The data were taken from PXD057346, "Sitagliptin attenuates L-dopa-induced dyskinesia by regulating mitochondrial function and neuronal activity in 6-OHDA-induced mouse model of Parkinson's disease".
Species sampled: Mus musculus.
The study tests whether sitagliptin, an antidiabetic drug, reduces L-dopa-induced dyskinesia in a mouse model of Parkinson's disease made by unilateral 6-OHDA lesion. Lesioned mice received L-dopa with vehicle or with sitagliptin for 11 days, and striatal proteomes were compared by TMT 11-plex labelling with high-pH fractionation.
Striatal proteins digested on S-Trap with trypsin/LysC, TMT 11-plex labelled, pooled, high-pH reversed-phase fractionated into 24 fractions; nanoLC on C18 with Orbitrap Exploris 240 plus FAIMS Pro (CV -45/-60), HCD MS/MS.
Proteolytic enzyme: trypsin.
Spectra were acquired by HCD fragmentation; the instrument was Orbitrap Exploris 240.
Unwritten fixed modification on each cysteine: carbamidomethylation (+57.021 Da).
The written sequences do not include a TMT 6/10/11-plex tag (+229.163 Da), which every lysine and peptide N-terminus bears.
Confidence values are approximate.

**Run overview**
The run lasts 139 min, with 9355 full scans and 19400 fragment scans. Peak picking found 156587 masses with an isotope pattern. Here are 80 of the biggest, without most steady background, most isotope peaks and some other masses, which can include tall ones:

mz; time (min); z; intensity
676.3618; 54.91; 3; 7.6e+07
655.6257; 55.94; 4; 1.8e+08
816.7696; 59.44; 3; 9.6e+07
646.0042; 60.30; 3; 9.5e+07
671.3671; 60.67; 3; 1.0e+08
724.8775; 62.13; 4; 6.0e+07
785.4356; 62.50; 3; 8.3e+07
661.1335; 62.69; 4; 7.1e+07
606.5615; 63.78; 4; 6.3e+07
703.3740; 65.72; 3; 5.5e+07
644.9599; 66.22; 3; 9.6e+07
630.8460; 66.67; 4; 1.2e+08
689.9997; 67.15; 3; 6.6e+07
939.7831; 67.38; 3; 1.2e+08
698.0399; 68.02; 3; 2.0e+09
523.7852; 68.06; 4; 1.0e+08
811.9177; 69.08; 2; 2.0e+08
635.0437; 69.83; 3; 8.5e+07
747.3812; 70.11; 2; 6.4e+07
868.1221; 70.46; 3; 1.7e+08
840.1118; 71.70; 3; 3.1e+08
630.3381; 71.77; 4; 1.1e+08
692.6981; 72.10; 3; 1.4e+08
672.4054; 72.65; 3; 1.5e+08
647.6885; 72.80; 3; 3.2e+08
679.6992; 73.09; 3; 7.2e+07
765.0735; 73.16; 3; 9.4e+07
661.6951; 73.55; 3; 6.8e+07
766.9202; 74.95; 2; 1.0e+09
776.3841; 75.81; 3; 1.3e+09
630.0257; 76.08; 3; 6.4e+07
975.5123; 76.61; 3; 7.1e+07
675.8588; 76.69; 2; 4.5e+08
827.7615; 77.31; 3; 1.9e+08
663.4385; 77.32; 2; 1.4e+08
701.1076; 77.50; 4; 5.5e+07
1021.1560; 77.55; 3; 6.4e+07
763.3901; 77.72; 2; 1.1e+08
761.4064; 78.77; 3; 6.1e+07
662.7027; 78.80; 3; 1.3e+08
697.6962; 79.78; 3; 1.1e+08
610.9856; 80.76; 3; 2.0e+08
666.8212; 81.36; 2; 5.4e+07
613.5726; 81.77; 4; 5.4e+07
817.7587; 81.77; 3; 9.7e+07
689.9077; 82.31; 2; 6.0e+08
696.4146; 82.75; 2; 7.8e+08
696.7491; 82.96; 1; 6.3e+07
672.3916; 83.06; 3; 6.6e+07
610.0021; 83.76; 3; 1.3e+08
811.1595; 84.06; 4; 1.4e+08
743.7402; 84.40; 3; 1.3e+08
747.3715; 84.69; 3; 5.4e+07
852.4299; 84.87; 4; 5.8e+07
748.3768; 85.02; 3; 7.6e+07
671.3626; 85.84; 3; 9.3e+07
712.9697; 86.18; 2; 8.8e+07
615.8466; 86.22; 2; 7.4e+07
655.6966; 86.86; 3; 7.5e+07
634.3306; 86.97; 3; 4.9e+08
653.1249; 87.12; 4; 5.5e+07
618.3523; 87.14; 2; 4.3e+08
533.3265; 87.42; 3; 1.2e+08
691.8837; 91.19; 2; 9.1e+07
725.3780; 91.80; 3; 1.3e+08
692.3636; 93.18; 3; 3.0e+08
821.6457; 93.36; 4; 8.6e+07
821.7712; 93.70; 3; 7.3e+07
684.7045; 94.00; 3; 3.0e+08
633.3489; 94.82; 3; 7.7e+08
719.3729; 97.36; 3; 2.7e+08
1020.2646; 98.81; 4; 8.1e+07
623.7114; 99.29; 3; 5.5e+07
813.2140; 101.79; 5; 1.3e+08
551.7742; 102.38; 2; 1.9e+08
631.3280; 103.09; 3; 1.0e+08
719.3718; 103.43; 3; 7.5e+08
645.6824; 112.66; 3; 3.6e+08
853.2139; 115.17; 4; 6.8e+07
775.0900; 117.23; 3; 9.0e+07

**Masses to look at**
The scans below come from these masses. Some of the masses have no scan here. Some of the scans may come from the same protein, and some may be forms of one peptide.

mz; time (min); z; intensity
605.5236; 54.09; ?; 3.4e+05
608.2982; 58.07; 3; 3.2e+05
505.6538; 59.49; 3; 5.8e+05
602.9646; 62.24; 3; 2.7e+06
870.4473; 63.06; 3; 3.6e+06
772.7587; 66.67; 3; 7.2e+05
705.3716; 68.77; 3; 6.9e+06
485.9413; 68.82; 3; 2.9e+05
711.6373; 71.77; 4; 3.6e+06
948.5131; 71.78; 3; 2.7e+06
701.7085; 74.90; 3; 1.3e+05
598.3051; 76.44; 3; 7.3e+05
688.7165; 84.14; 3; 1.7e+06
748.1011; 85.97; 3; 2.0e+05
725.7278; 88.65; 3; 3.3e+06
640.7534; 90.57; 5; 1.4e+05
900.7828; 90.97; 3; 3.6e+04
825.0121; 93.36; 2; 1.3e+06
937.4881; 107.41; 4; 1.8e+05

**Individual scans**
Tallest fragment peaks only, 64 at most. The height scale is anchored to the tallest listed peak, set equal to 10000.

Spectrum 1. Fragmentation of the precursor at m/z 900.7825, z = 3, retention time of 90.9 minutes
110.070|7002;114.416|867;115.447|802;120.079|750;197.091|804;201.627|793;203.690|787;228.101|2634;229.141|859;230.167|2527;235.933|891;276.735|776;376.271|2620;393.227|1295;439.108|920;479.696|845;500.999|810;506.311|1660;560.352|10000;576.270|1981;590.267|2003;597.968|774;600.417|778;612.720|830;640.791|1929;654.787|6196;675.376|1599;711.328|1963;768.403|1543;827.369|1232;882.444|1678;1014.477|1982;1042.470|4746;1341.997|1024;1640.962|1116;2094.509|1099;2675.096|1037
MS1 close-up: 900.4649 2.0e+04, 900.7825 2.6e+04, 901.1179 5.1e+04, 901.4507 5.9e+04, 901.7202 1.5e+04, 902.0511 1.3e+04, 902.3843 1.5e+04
Sequence: YIFDNCHELYSQLIDPSK
Confidence in the match: 99%
Lower-ranked matches: none found
From: Protein unc-13 homolog C (Unc13c, Q8K0T7)
Peak assignments: 560.35 [y3], 110.07 [imm. H], 654.79 [b8++], 1042.47 [b6], 376.27 [y1], 230.17 [cleaved tag], 590.27 [b7++], 1014.48 [a6], 711.33 [b9++], 882.44 [b5], 506.31 [b2], 675.38 [y4], 768.40 [b4], 393.23 [b1], 827.37 [b11-H2O++], 120.08 [imm. F]

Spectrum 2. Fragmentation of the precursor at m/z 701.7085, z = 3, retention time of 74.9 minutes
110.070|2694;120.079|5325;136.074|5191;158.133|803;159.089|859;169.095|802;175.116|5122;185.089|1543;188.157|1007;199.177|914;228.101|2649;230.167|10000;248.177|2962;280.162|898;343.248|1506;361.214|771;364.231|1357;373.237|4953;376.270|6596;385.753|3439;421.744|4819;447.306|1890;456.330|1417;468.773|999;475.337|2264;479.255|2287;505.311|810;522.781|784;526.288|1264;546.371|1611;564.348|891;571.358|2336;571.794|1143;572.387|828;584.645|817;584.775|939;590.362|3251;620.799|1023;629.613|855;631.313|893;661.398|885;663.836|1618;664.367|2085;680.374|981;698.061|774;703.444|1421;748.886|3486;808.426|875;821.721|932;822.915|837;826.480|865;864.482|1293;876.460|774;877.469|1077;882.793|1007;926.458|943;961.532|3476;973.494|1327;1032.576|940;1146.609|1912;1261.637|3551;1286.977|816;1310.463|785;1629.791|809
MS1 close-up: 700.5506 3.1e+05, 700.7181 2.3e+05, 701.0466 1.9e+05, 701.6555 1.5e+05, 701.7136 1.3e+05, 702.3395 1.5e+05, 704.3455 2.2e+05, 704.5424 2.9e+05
Sequence: LIDRN(deam)DNAPSIGFVSVR
Confidence in the match: 99%
Lower-ranked matches: none found
From: Protocadherin 17 (Pcdh17, Q5HZI5)
Peak assignments: 230.17 [cleaved tag], 120.08 [imm. F], 175.12 [y1], 421.74 [b5++], 1261.64 [y12], 748.89 [b12++], 961.53 [y9], 571.36 [b3], 479.26 [b6++], 664.37 [y6], 1146.61 [y11], 663.84 [b10++], 343.25 [b1], 456.33 [b2], 364.23 [b4++], 864.48 [y8], 571.79 [b8++], 1032.58 [y10], 631.31 [y12++], 1629.79 [y15-H2O], 361.21 [y3]

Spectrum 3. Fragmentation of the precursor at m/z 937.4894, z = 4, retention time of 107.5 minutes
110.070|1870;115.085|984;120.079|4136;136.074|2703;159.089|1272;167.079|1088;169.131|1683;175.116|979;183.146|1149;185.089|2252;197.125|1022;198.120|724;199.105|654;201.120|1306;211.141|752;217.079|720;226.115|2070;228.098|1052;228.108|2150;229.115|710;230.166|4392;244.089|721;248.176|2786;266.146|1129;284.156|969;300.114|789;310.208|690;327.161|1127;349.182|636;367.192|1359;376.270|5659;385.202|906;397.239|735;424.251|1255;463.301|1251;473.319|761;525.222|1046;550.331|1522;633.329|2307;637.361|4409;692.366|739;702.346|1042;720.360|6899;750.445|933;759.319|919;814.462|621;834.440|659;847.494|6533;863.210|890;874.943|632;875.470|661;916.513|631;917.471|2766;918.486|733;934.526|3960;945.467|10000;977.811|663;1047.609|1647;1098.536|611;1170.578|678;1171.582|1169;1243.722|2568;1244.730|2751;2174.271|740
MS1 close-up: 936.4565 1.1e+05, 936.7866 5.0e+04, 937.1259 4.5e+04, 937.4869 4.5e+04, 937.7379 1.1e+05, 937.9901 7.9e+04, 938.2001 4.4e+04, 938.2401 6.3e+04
Sequence: SNTTSPQPQTDTFSLADVPSVTPVLSPLSSSK
Confidence in the match: 90%
Lower-ranked matches: none found
From: Muscular LMNA-interacting protein (Mlip, Q5FW52)
Peak assignments: 945.47 [b7], 720.36 [b5], 847.49 [y6], 376.27 [y1], 637.36 [y4], 230.17 [cleaved tag], 120.08 [imm. F], 934.53 [y7], 917.47 [a7], 1244.73 [y10 isotope], 1243.72 [y10], 633.33 [b4], 185.09 [internal SP], 226.12 [internal PQ], 169.13 [internal VP-CO], 1047.61 [y8], 550.33 [y3], 201.12 [internal SL], 424.25 [y6++], 463.30 [y2], 183.15 [internal PL-CO], 266.15 [internal VPS-H2O], 327.16 [internal PQT], 167.08 [internal SP-H2O], 702.35 [b5-H2O], 197.13 [internal VP], 284.16 [internal VPS], 750.45 [y5], 385.20 [internal PSVT], 211.14 [internal PL], 692.37 [a5], 397.24 [internal VTPV], 198.12 [internal PQ-CO], 217.08 [internal TD], 310.21 [internal PVL], 1170.58 [b9], 199.11 [internal TP], 916.51 [y7-H2O], 814.46 [y14++]

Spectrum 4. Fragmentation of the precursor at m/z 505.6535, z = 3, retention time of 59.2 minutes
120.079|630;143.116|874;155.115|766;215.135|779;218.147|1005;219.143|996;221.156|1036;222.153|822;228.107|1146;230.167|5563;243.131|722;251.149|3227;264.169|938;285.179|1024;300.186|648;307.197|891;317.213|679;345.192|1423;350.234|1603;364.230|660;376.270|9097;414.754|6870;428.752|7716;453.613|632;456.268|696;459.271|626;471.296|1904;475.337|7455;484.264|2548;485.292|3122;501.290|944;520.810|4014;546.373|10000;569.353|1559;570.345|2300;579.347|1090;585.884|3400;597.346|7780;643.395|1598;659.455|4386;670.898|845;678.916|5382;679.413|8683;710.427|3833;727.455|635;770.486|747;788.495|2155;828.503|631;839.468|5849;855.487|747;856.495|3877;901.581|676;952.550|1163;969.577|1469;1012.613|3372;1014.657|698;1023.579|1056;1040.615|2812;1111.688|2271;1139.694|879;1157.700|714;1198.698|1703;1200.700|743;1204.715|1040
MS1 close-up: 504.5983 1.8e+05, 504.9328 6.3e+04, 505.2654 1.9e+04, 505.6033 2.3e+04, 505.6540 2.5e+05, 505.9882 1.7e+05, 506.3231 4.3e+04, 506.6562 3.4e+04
Sequence: DRIIELAVK
Confidence in the match: 99%
Lower-ranked matches: none found
From: Oxidoreductase NAD-binding domain-containing protein 1 (Oxnad1, Q8VE38)
Peak assignments: 546.37 [y3], 376.27 [y1], 597.35 [b3-NH3], 428.75 [b5++], 475.34 [y2], 839.47 [b5-NH3], 230.17 [cleaved tag], 659.46 [y4], 520.81 [b7++], 856.50 [b5], 710.43 [b4-NH3], 585.88 [y8++], 1012.61 [a7], 251.15 [b2++], 485.29 [b6++], 1040.62 [b7], 484.26 [b2-NH3], 570.35 [b8++], 788.50 [y5], 969.58 [b6], 345.19 [b1], 952.55 [b6-NH3], 1023.58 [b7-NH3], 501.29 [b2], 215.14 [internal IE-CO], 770.49 [y5-H2O], 243.13 [internal IE], 1014.66 [y7], 901.58 [y6], 364.23 [b4++], 727.46 [b4], 828.50 [a5]

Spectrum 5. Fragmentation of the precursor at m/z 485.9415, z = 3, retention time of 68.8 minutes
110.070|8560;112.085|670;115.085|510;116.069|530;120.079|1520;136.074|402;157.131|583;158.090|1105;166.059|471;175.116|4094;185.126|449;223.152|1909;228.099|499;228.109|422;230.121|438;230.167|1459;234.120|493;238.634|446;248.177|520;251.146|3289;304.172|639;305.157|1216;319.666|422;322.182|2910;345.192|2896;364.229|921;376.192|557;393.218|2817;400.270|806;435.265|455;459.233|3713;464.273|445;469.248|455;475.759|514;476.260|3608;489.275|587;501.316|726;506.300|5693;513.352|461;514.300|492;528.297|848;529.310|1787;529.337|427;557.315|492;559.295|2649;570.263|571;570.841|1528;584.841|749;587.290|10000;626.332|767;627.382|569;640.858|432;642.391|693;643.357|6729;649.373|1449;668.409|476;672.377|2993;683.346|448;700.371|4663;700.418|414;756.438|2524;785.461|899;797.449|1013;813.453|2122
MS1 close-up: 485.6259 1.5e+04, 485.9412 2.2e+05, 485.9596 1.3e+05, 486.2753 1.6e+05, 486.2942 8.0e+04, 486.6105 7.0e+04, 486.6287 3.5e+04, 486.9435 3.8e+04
Sequence: N(deam)NQLLHLAFR
Confidence in the match: 90%
Lower-ranked matches: NN(deam)QLLHLAFR - 5%
These differ only in where the modification sits.
From: Protein rogdi homolog (Rogdi, Q3TDK6)
Peak assignments, assuming the first: 587.29 [b3], 110.07 [imm. H], 643.36 [y5], 506.30 [y4], 700.37 [b4], 175.12 [y1], 459.23 [b2], 251.15 [internal LH], 672.38 [a4], 322.18 [y2], 345.19 [b1], 393.22 [y3], 559.30 [a3], 756.44 [y6], 813.45 [b5], 223.15 [internal LH-CO], 120.08 [imm. F], 230.17 [cleaved tag], 305.16 [y2-NH3], 158.09 [y1-NH3], 364.23 [internal LLH], 785.46 [a5], 626.33 [y5-NH3], 112.09 [imm. R-NH3], 304.17 [y2-H2O], 489.28 [y4-NH3], 157.13 [internal LA-CO], 570.26 [b3-NH3], 376.19 [y3-NH3], 475.76 [b6++], 435.27 [y7++], 469.25 [internal HLAF], 185.13 [internal LA], 683.35 [b4-NH3]

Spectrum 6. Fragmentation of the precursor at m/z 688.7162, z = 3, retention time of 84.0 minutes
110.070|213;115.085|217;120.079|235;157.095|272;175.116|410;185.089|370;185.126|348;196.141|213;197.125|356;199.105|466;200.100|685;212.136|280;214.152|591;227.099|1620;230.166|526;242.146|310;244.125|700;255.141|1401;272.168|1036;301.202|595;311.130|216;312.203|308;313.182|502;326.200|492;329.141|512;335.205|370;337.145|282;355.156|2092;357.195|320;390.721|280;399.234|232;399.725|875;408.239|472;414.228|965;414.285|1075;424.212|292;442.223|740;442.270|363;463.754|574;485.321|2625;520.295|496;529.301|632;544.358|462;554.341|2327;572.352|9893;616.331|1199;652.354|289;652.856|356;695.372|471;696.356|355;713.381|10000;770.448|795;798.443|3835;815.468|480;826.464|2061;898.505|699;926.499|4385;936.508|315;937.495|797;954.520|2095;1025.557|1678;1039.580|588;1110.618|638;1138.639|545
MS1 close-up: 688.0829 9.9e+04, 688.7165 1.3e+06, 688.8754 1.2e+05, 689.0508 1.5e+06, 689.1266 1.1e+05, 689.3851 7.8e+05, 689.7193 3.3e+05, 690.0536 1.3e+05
Sequence: ALASPEQLAQLPSSGLPR
Confidence in the match: 99%
Lower-ranked matches: none found
From: TSC22 domain family protein 4 (Tsc22d4, Q9EQN3)
Peak assignments: 713.38 [y7], 572.35 [b4], 926.50 [b7], 798.44 [b6], 485.32 [b3], 554.34 [b4-H2O], 954.52 [y9], 355.16 [internal PEQ], 826.46 [y8], 1025.56 [y10], 227.10 [internal PE], 255.14 [y2-NH3], 616.33 [y6], 414.29 [b2], 272.17 [y2], 937.50 [y9-NH3], 770.45 [a6], 442.22 [internal EQLA], 898.51 [a7], 200.10 [internal AQ], 1110.62 [b9], 529.30 [y5], 301.20 [b1], 214.15 [internal QL-CO], 1039.58 [b8], 1138.64 [y11], 230.17 [cleaved tag], 329.14 [internal PSSG], 313.18 [internal QLA], 695.37 [y7-H2O], 199.11 [internal PE-CO], 544.36 [a4], 175.12 [y1], 185.09 [internal SP], 442.27 [y4], 696.36 [y7-NH3], 185.13 [internal LA], 357.20 [y7++], 936.51 [y9-H2O], 242.15 [internal QL], 337.15 [internal PEQ-H2O], 157.10 [internal SP-CO]

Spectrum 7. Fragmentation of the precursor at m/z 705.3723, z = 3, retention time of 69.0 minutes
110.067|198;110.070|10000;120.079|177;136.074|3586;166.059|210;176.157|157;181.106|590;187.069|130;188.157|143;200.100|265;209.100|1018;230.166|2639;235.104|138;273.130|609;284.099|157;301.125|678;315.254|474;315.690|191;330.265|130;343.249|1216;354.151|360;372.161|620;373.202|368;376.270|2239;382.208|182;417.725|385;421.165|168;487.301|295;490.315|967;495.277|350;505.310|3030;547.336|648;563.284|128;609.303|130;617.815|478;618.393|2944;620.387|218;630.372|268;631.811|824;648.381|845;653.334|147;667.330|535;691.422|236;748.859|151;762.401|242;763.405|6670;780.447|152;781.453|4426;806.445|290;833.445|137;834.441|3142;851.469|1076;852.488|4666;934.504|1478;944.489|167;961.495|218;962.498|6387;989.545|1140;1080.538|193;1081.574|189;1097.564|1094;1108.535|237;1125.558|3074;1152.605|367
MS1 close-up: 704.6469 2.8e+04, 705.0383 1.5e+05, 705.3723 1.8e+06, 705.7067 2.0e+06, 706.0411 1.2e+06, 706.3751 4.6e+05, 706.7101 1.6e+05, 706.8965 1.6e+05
Sequence: LFGTDAQYHAYIEK
Confidence in the match: 99%
Lower-ranked matches: none found
From: Methylsterol monooxygenase 1 (Msmo1, Q9CRA4)
Peak assignments: 110.07 [imm. H], 763.41 [b5], 962.50 [b7], 852.49 [y5], 781.45 [y4], 136.07 [imm. Y], 834.44 [b6], 1125.56 [b8], 505.31 [y2], 618.39 [y3], 230.17 [cleaved tag], 376.27 [y1], 934.50 [a7], 343.25 [b1], 989.55 [y6], 1097.56 [a8], 209.10 [internal HA], 490.32 [b2], 648.38 [b4], 631.81 [b9++], 301.13 [internal YH], 547.34 [b3], 372.16 [internal YHA], 273.13 [internal YH-CO], 181.11 [internal HA-CO], 667.33 [b10++], 315.25 [a1], 1152.61 [y7], 495.28 [y6++], 487.30 [y2-H2O], 806.45 [a6], 630.37 [b4-H2O], 200.10 [internal AQ], 1108.54 [b8-NH3], 620.39 [a4], 120.08 [imm. F], 421.17 [internal FGTD], 944.49 [b7-H2O], 748.86 [b11++], 235.10 [internal AY], 187.07 [internal DA]

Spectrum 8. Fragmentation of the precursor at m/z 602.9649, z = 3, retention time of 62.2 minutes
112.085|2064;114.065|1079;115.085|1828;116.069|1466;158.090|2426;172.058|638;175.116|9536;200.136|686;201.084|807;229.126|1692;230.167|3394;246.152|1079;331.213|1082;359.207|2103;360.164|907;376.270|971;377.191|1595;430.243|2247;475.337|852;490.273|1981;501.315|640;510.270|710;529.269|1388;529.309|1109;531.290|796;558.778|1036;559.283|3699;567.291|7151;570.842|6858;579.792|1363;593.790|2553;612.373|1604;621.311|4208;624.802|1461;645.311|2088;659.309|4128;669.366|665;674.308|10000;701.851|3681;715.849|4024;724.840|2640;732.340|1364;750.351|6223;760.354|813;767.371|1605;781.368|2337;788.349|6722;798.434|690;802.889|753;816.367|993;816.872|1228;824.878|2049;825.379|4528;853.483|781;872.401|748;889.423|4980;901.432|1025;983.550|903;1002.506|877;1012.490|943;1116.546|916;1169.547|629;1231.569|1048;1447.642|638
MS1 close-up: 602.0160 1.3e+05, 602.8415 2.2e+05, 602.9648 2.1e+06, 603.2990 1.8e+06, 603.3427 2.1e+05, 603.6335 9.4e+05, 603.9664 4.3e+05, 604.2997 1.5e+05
Sequence: EAEDNIREMLMAR
Confidence in the match: 99%
Lower-ranked matches: none found
From: Prefoldin subunit 1 (Pfdn1, Q9CWM4)
Peak assignments: 674.31 [b4], 175.12 [y1], 567.29 [y9++], 788.35 [b5], 750.35 [y6], 889.42 [y7-NH3], 621.31 [y5], 659.31 [b9++], 715.85 [b10++], 559.28 [b3], 230.17 [cleaved tag], 724.84 [y12++], 593.79 [b8++], 158.09 [y1-NH3], 781.37 [b11++], 430.24 [b2], 359.21 [b1], 112.09 [imm. R-NH3], 490.27 [y4], 229.13 [y2-NH3], 377.19 [y3], 624.80 [y10++], 529.27 [b7++], 732.34 [y6-H2O], 331.21 [a1], 246.15 [y2], 1231.57 [y10-NH3], 558.78 [y9-NH3++], 901.43 [b6], 1116.55 [y9-NH3], 360.16 [y3-NH3], 1002.51 [y8-NH3], 760.35 [a5], 201.08 [internal AE], 531.29 [a3], 510.27 [y8++], 1169.55 [b8-NH3]

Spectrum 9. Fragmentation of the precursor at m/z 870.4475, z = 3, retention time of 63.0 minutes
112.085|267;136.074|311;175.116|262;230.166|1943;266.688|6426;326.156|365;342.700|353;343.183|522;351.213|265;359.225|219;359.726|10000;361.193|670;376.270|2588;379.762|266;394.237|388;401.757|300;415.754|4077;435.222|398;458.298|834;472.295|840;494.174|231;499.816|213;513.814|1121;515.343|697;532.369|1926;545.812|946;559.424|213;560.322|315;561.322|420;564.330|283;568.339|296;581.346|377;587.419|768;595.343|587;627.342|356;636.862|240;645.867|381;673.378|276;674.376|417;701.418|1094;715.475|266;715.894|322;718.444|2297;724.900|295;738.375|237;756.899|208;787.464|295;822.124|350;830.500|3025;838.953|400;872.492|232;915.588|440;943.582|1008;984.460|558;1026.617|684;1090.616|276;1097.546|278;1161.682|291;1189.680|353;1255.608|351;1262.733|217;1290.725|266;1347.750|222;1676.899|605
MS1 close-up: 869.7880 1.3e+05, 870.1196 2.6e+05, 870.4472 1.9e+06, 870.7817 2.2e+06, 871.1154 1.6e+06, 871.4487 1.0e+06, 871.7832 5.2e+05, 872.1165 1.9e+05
Sequence: GM(ox)DDRLFYIYTSGTTGLPK
Confidence in the match: 50%
Lower-ranked matches: other - 50%
From: Long-chain fatty acid transport protein 1 (Slc27a1, Q60714), if the peptide is right
Peak assignments: 376.27 [y1], 230.17 [cleaved tag], 545.81 [y9++], 1676.90 [y13], 838.95 [y13++], 627.34 [y10++], 136.07 [imm. Y], 1090.62 [y9], 112.09 [imm. R-NH3], 756.90 [y12-NH3++]

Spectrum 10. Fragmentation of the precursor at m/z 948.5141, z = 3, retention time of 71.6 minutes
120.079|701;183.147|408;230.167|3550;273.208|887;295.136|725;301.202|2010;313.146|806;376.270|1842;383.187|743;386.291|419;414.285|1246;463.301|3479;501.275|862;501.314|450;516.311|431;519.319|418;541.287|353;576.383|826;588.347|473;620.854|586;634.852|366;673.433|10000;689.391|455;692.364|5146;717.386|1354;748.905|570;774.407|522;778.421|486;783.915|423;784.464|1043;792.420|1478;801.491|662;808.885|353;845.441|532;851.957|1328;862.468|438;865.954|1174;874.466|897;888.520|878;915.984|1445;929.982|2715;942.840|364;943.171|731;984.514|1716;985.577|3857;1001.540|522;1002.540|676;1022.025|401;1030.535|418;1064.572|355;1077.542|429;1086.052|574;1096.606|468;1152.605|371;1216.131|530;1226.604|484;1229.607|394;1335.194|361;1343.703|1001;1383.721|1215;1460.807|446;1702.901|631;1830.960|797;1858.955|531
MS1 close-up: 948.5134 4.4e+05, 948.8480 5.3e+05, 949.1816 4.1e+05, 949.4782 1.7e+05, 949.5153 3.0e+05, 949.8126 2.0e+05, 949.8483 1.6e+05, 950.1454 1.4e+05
Sequence: AISSEGARPAVDLSFQPSQPLSK
Confidence in the match: 99%
Lower-ranked matches: none found
From: Tuberin (Tsc2, Q61037)
Peak assignments: 673.43 [y4], 692.36 [b12++], 985.58 [y7], 230.17 [cleaved tag], 463.30 [y2], 929.98 [b16++], 301.20 [b1], 376.27 [y1], 984.51 [b8-NH3], 792.42 [b14++], 717.39 [b5], 414.29 [b2], 1383.72 [b12], 865.95 [b15++], 784.46 [y5-NH3], 273.21 [a1], 888.52 [y6], 501.28 [b8++], 576.38 [y3], 313.15 [internal QPS], 1830.96 [a16], 383.19 [internal PAVD], 943.17 [precursor-NH3+++ isotope], 295.14 [internal QPS-H2O], 120.08 [imm. F], 801.49 [y5], 1086.05 [b19++], 748.91 [b13++], 845.44 [b7], 1858.96 [b16], 774.41 [b6], 1001.54 [b8], 588.35 [b4], 1096.61 [y8-NH3], 689.39 [a5], 501.31 [b3], 1460.81 [y11], 1077.54 [b19-NH3++], 783.92 [b14-NH3++], 386.29 [a2], 1022.03 [b18++], 1152.61 [b10-NH3], 634.85 [b11++], 942.84 [precursor-NH3+++], 541.29 [b9-NH3++]

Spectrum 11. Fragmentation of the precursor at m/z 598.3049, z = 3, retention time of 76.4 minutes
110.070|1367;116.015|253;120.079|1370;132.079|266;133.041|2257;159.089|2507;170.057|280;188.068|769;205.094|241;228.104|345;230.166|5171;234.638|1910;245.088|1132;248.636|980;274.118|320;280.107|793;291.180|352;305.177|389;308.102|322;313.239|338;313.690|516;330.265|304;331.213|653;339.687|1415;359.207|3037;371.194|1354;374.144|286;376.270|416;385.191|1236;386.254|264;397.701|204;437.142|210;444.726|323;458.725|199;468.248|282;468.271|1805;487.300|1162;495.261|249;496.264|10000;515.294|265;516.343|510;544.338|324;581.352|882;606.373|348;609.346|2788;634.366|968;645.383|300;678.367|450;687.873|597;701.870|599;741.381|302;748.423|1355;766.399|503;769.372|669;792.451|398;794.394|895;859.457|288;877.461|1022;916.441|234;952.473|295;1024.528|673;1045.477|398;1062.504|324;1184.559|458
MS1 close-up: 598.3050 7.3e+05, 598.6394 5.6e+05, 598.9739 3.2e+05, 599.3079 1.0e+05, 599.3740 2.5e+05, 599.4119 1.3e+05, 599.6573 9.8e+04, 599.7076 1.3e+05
Sequence: EHICFEKWW
Confidence in the match: 99%
Lower-ranked matches: none found
From: Oxidoreductase NAD-binding domain-containing protein 1 (Oxnad1, Q8VE38)
Peak assignments: 496.26 [b2], 230.17 [cleaved tag], 359.21 [b1], 609.35 [b3], 159.09 [imm. W], 133.04 [imm. C(cam)], 468.27 [a2], 120.08 [imm. F], 110.07 [imm. H], 748.42 [y3], 385.19 [b4++], 487.30 [internal EK], 877.46 [y4], 248.64 [b2++], 634.37 [internal FEK], 794.39 [internal CFEK], 581.35 [a3], 280.11 [internal CF-CO], 1024.53 [y5], 769.37 [b4], 331.21 [a1], 701.87 [b7++], 516.34 [internal KW-CO], 1184.56 [y6], 1045.48 [b6], 305.18 [b3++], 544.34 [internal KW], 308.10 [internal CF], 274.12 [internal IC], 741.38 [a4], 859.46 [y4-H2O], 205.09 [y1], 916.44 [b5], 437.14 [internal CFE], 458.73 [b5++]

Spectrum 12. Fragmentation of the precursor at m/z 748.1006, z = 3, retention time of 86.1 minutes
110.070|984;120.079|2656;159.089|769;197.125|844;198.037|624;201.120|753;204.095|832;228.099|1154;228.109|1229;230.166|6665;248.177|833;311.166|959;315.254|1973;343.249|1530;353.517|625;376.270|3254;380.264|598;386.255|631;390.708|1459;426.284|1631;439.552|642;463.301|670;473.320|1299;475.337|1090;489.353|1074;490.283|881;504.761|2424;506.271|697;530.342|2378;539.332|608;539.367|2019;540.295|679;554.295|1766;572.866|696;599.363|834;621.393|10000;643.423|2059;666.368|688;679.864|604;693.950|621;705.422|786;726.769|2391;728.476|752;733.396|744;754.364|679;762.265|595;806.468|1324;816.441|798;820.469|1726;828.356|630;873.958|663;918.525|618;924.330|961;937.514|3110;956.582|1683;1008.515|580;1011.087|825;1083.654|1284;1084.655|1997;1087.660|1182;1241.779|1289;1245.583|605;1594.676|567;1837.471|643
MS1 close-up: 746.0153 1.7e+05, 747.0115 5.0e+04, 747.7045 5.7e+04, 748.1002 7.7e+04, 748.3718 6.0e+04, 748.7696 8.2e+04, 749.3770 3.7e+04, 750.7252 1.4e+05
Sequence: IM(ox)LPWDPSGKIGPK
Confidence in the match: 99%
Lower-ranked matches: none found
From: Small ribosomal subunit protein uS3 (Rps3, P62908)
Peak assignments: 621.39 [y8++], 230.17 [cleaved tag], 376.27 [y1], 937.51 [b6-CH4SO], 726.77 [precursor-CH4SO+++], 530.34 [y3], 643.42 [y4], 539.37 [b3-CH4SO], 315.25 [a1], 820.47 [y11++], 426.28 [b2-CH4SO], 343.25 [b1], 473.32 [y2], 1241.78 [y8], 490.28 [b2], 599.36 [internal PSGK], 159.09 [imm. W], 572.87 [y7++]

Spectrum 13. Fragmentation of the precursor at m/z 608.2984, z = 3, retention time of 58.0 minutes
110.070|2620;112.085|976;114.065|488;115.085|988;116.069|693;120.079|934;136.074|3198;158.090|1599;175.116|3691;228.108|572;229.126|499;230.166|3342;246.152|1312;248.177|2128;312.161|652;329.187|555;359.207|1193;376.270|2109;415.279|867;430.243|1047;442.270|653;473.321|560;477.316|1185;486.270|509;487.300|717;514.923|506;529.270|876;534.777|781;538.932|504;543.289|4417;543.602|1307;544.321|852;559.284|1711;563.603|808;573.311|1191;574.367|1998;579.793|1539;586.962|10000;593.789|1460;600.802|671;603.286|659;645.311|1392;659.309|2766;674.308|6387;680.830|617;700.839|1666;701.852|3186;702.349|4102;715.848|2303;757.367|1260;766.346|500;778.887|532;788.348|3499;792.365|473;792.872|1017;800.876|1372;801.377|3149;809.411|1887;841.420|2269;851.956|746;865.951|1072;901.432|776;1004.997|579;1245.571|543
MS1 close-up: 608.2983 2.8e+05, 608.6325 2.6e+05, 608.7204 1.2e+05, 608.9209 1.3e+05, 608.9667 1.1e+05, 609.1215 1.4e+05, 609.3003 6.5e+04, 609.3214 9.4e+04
Compared with scan 8, this peptide measures about 16.00 Da heavier. The peaks in common include scan 8's b5, b6, b7++, b8++, b9++, b10++, y1 and y2. Moved by the same mass: scan 8's y6 to 766.35.
Sequence: EAEDNIREMLM(ox)AR
Confidence in the match: 95%
Lower-ranked matches: none found
From: Prefoldin subunit 1 (Pfdn1, Q9CWM4)
Peak assignments: 586.96 [precursor-CH4SO+++], 674.31 [b4], 702.35 [y6-CH4SO], 175.12 [y1], 788.35 [b5], 230.17 [cleaved tag], 659.31 [b9++], 715.85 [b10++], 559.28 [b3], 158.09 [y1-NH3], 593.79 [b8++], 246.15 [y2], 359.21 [b1], 573.31 [y5-CH4SO], 430.24 [b2], 112.09 [imm. R-NH3], 529.27 [b7++], 901.43 [b6], 442.27 [y4-CH4SO], 329.19 [y3-CH4SO], 766.35 [y6], 229.13 [y2-NH3]

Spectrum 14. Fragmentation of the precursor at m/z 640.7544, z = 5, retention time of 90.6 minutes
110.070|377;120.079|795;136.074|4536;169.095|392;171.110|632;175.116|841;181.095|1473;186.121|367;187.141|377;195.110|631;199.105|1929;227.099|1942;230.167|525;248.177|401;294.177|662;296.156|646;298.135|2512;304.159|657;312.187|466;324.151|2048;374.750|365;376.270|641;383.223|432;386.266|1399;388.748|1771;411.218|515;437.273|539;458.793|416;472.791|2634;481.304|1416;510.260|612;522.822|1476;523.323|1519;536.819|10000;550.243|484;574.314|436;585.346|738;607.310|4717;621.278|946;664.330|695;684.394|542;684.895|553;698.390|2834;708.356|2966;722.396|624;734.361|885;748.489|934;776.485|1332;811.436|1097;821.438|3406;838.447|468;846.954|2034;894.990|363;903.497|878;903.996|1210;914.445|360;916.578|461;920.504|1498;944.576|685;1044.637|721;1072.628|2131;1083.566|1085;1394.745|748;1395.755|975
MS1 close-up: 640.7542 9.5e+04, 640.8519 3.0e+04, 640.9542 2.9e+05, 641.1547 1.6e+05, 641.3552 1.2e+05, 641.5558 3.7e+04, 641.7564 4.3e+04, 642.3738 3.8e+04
Sequence: RPPPVPAQPPEPEALPTIYVITPTYAR
Confidence in the match: 99%
Lower-ranked matches: none found
From: Galactosylgalactosylxylosylprotein 3-beta-glucuronosyltransferase 3 (B3gat3, P58158)
Peak assignments: 536.82 [b8++], 607.31 [y5], 136.07 [imm. Y], 821.44 [y7], 708.36 [y6], 698.39 [b11++], 472.79 [b7++], 298.14 [internal PEA], 1072.63 [b8], 324.15 [internal PPE], 846.95 [b14++], 227.10 [internal PE], 199.11 [internal PT], 388.75 [b5++], 920.50 [y8], 181.10 [internal PT-H2O], 386.27 [b1], 776.49 [b5], 904.00 [b15++ isotope], 811.44 [b13++], 1083.57 [y9], 1395.76 [y12 isotope], 621.28 [internal PPEPEA], 748.49 [a5], 903.50 [b15++], 175.12 [y1], 1394.75 [y12], 585.35 [b9++], 1044.64 [a8], 944.58 [b7], 294.18 [internal PPV], 304.16 [y5++], 171.11 [internal PT-CO], 195.11 [internal PP], 510.26 [y4], 437.27 [b6++], 230.17 [cleaved tag], 411.22 [internal PEAL], 550.24 [internal PPEPE], 838.45 [b14-NH3++], 312.19 [internal LPT], 916.58 [a7], 574.31 [internal PTIYV], 383.22 [internal ALPT], 169.10 [internal PA], 894.99 [b15-NH3++]

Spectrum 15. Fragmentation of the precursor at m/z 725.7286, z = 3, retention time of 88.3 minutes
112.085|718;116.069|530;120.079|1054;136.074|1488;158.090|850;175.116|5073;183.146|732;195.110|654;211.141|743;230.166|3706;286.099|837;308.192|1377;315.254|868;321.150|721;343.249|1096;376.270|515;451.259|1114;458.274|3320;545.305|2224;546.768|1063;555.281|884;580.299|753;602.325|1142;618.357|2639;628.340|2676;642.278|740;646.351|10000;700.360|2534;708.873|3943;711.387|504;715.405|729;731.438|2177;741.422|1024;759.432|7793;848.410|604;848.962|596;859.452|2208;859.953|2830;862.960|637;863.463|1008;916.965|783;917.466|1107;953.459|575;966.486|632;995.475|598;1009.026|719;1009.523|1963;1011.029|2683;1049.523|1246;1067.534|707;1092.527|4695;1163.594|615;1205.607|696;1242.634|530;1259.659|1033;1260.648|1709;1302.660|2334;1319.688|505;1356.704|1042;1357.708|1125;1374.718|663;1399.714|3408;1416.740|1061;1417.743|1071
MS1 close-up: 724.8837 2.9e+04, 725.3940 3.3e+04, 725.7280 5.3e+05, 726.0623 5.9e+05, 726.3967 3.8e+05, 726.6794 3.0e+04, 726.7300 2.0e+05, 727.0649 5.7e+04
Sequence: LDSTIPPLPFREEIYR
Confidence in the match: 99%
Lower-ranked matches: none found
From: Fatty-acid amide hydrolase 1 (Faah, O08914)
Peak assignments: 646.35 [b4], 759.43 [b5], 175.12 [y1], 1092.53 [y8-NH3], 708.87 [y11++], 230.17 [cleaved tag], 1399.71 [y11-NH3], 458.27 [b2], 859.95 [y14++ isotope], 628.34 [b4-H2O], 618.36 [a4], 700.36 [y11-NH3++], 1302.66 [y10-NH3], 545.31 [b3], 859.45 [y14++], 731.44 [a5], 136.07 [imm. Y], 308.19 [internal IPP], 451.26 [y3], 917.47 [y15++ isotope], 343.25 [b1], 1417.74 [y11 isotope], 546.77 [y8-NH3++], 1416.74 [y11], 120.08 [imm. F], 741.42 [b5-H2O], 863.46 [b13++ isotope], 555.28 [y8++], 315.25 [a1], 158.09 [y1-NH3], 916.97 [y15++], 580.30 [y4], 211.14 [internal IP], 183.15 [internal IP-CO], 321.15 [y2-NH3], 112.09 [imm. R-NH3], 1205.61 [y9-NH3], 195.11 [internal PP], 862.96 [b13++], 848.41 [y6-NH3], 995.48 [y7-NH3], 1319.69 [y10]

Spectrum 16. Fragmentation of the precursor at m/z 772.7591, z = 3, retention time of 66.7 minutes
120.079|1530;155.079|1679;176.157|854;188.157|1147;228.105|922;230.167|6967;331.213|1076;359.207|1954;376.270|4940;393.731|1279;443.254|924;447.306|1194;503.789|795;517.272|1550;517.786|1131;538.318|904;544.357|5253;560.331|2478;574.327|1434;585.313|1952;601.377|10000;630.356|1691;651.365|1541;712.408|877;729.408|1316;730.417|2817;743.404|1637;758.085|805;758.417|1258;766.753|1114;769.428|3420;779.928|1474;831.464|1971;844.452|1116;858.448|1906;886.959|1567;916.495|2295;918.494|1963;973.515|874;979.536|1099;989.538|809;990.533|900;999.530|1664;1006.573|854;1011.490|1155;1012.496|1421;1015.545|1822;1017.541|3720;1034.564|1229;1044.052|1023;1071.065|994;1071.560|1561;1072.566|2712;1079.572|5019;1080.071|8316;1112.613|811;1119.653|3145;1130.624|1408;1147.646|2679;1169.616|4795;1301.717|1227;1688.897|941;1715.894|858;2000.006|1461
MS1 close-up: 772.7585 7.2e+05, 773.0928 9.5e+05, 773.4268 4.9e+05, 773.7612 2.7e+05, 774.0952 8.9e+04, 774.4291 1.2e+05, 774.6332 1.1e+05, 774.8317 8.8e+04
Sequence: EASLRFTLPGPSTEGPAK
Confidence in the match: 99%
Lower-ranked matches: none found
From: Protein rogdi homolog (Rogdi, Q3TDK6)
Peak assignments: 601.38 [y4], 230.17 [cleaved tag], 544.36 [y3], 376.27 [y1], 1169.62 [y10], 1017.54 [b7-NH3], 769.43 [b5-NH3], 1119.65 [a8], 730.42 [y5], 1072.57 [y9], 1147.65 [b8], 916.50 [b6-NH3], 831.46 [y6], 918.49 [y7], 359.21 [b1], 585.31 [y10++], 858.45 [b14++], 1015.55 [y8], 630.36 [b4], 155.08 [internal PG], 743.40 [b12++], 886.96 [b15++], 517.27 [b3], 651.37 [b10++], 120.08 [imm. F], 574.33 [b8++], 1130.62 [b8-NH3], 393.73 [b5++], 1034.56 [b7], 1301.72 [b10], 447.31 [y2], 517.79 [b7++], 766.75 [precursor-H2O+++], 979.54 [y17++], 331.21 [a1], 712.41 [y5-H2O], 1715.89 [b14], 1006.57 [a7]

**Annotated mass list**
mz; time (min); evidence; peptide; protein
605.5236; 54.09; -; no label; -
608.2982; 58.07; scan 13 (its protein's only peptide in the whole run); EAEDNIREMLM(ox)AR; Pfdn1 (rests on one peptide)
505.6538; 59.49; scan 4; DRIIELAVK; Oxnad1
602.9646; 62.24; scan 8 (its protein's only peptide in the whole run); EAEDNIREMLMAR; Pfdn1 (rests on one peptide)
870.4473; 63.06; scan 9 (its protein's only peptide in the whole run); GM(ox)DDRLFYIYTSGTTGLPK (uncertain); Slc27a1, if the peptide is right (rests on one peptide)
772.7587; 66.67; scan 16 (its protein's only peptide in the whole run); EASLRFTLPGPSTEGPAK; Rogdi (rests on one peptide)
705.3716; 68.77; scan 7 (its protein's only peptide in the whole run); LFGTDAQYHAYIEK; Msmo1 (rests on one peptide)
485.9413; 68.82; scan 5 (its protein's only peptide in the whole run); N(deam)NQLLHLAFR (site uncertain); Rogdi (rests on one peptide)
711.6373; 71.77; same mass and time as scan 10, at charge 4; AISSEGARPAVDLSFQPSQPLSK; Tsc2
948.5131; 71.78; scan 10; AISSEGARPAVDLSFQPSQPLSK; Tsc2
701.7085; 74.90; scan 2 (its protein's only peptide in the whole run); LIDRN(deam)DNAPSIGFVSVR; Pcdh17 (rests on one peptide)
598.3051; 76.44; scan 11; EHICFEKWW; Oxnad1
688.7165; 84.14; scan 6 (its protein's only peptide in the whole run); ALASPEQLAQLPSSGLPR; Tsc22d4 (rests on one peptide)
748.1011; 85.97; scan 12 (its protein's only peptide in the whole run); IM(ox)LPWDPSGKIGPK; Rps3 (rests on one peptide)
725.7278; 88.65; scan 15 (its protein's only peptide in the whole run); LDSTIPPLPFREEIYR; Faah (rests on one peptide)
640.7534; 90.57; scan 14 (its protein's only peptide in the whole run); RPPPVPAQPPEPEALPTIYVITPTYAR; B3gat3 (rests on one peptide)
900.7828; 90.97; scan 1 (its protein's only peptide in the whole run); YIFDNCHELYSQLIDPSK; Unc13c (rests on one peptide)
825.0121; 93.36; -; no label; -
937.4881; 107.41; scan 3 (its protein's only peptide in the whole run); SNTTSPQPQTDTFSLADVPSVTPVLSPLSSSK; Mlip (rests on one peptide)

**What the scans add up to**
- Scans 4 and 11: 2 peptides of Oxidoreductase NAD-binding domain-containing protein 1 (Oxnad1, Q8VE38). These scans cover residues 122-130 and 303-311 of its 311 residues.
- Scans 5 and 16: 2 peptides of Protein rogdi homolog (Rogdi, Q3TDK6). These scans cover residues 40-57 and 94-103 of its 287 residues.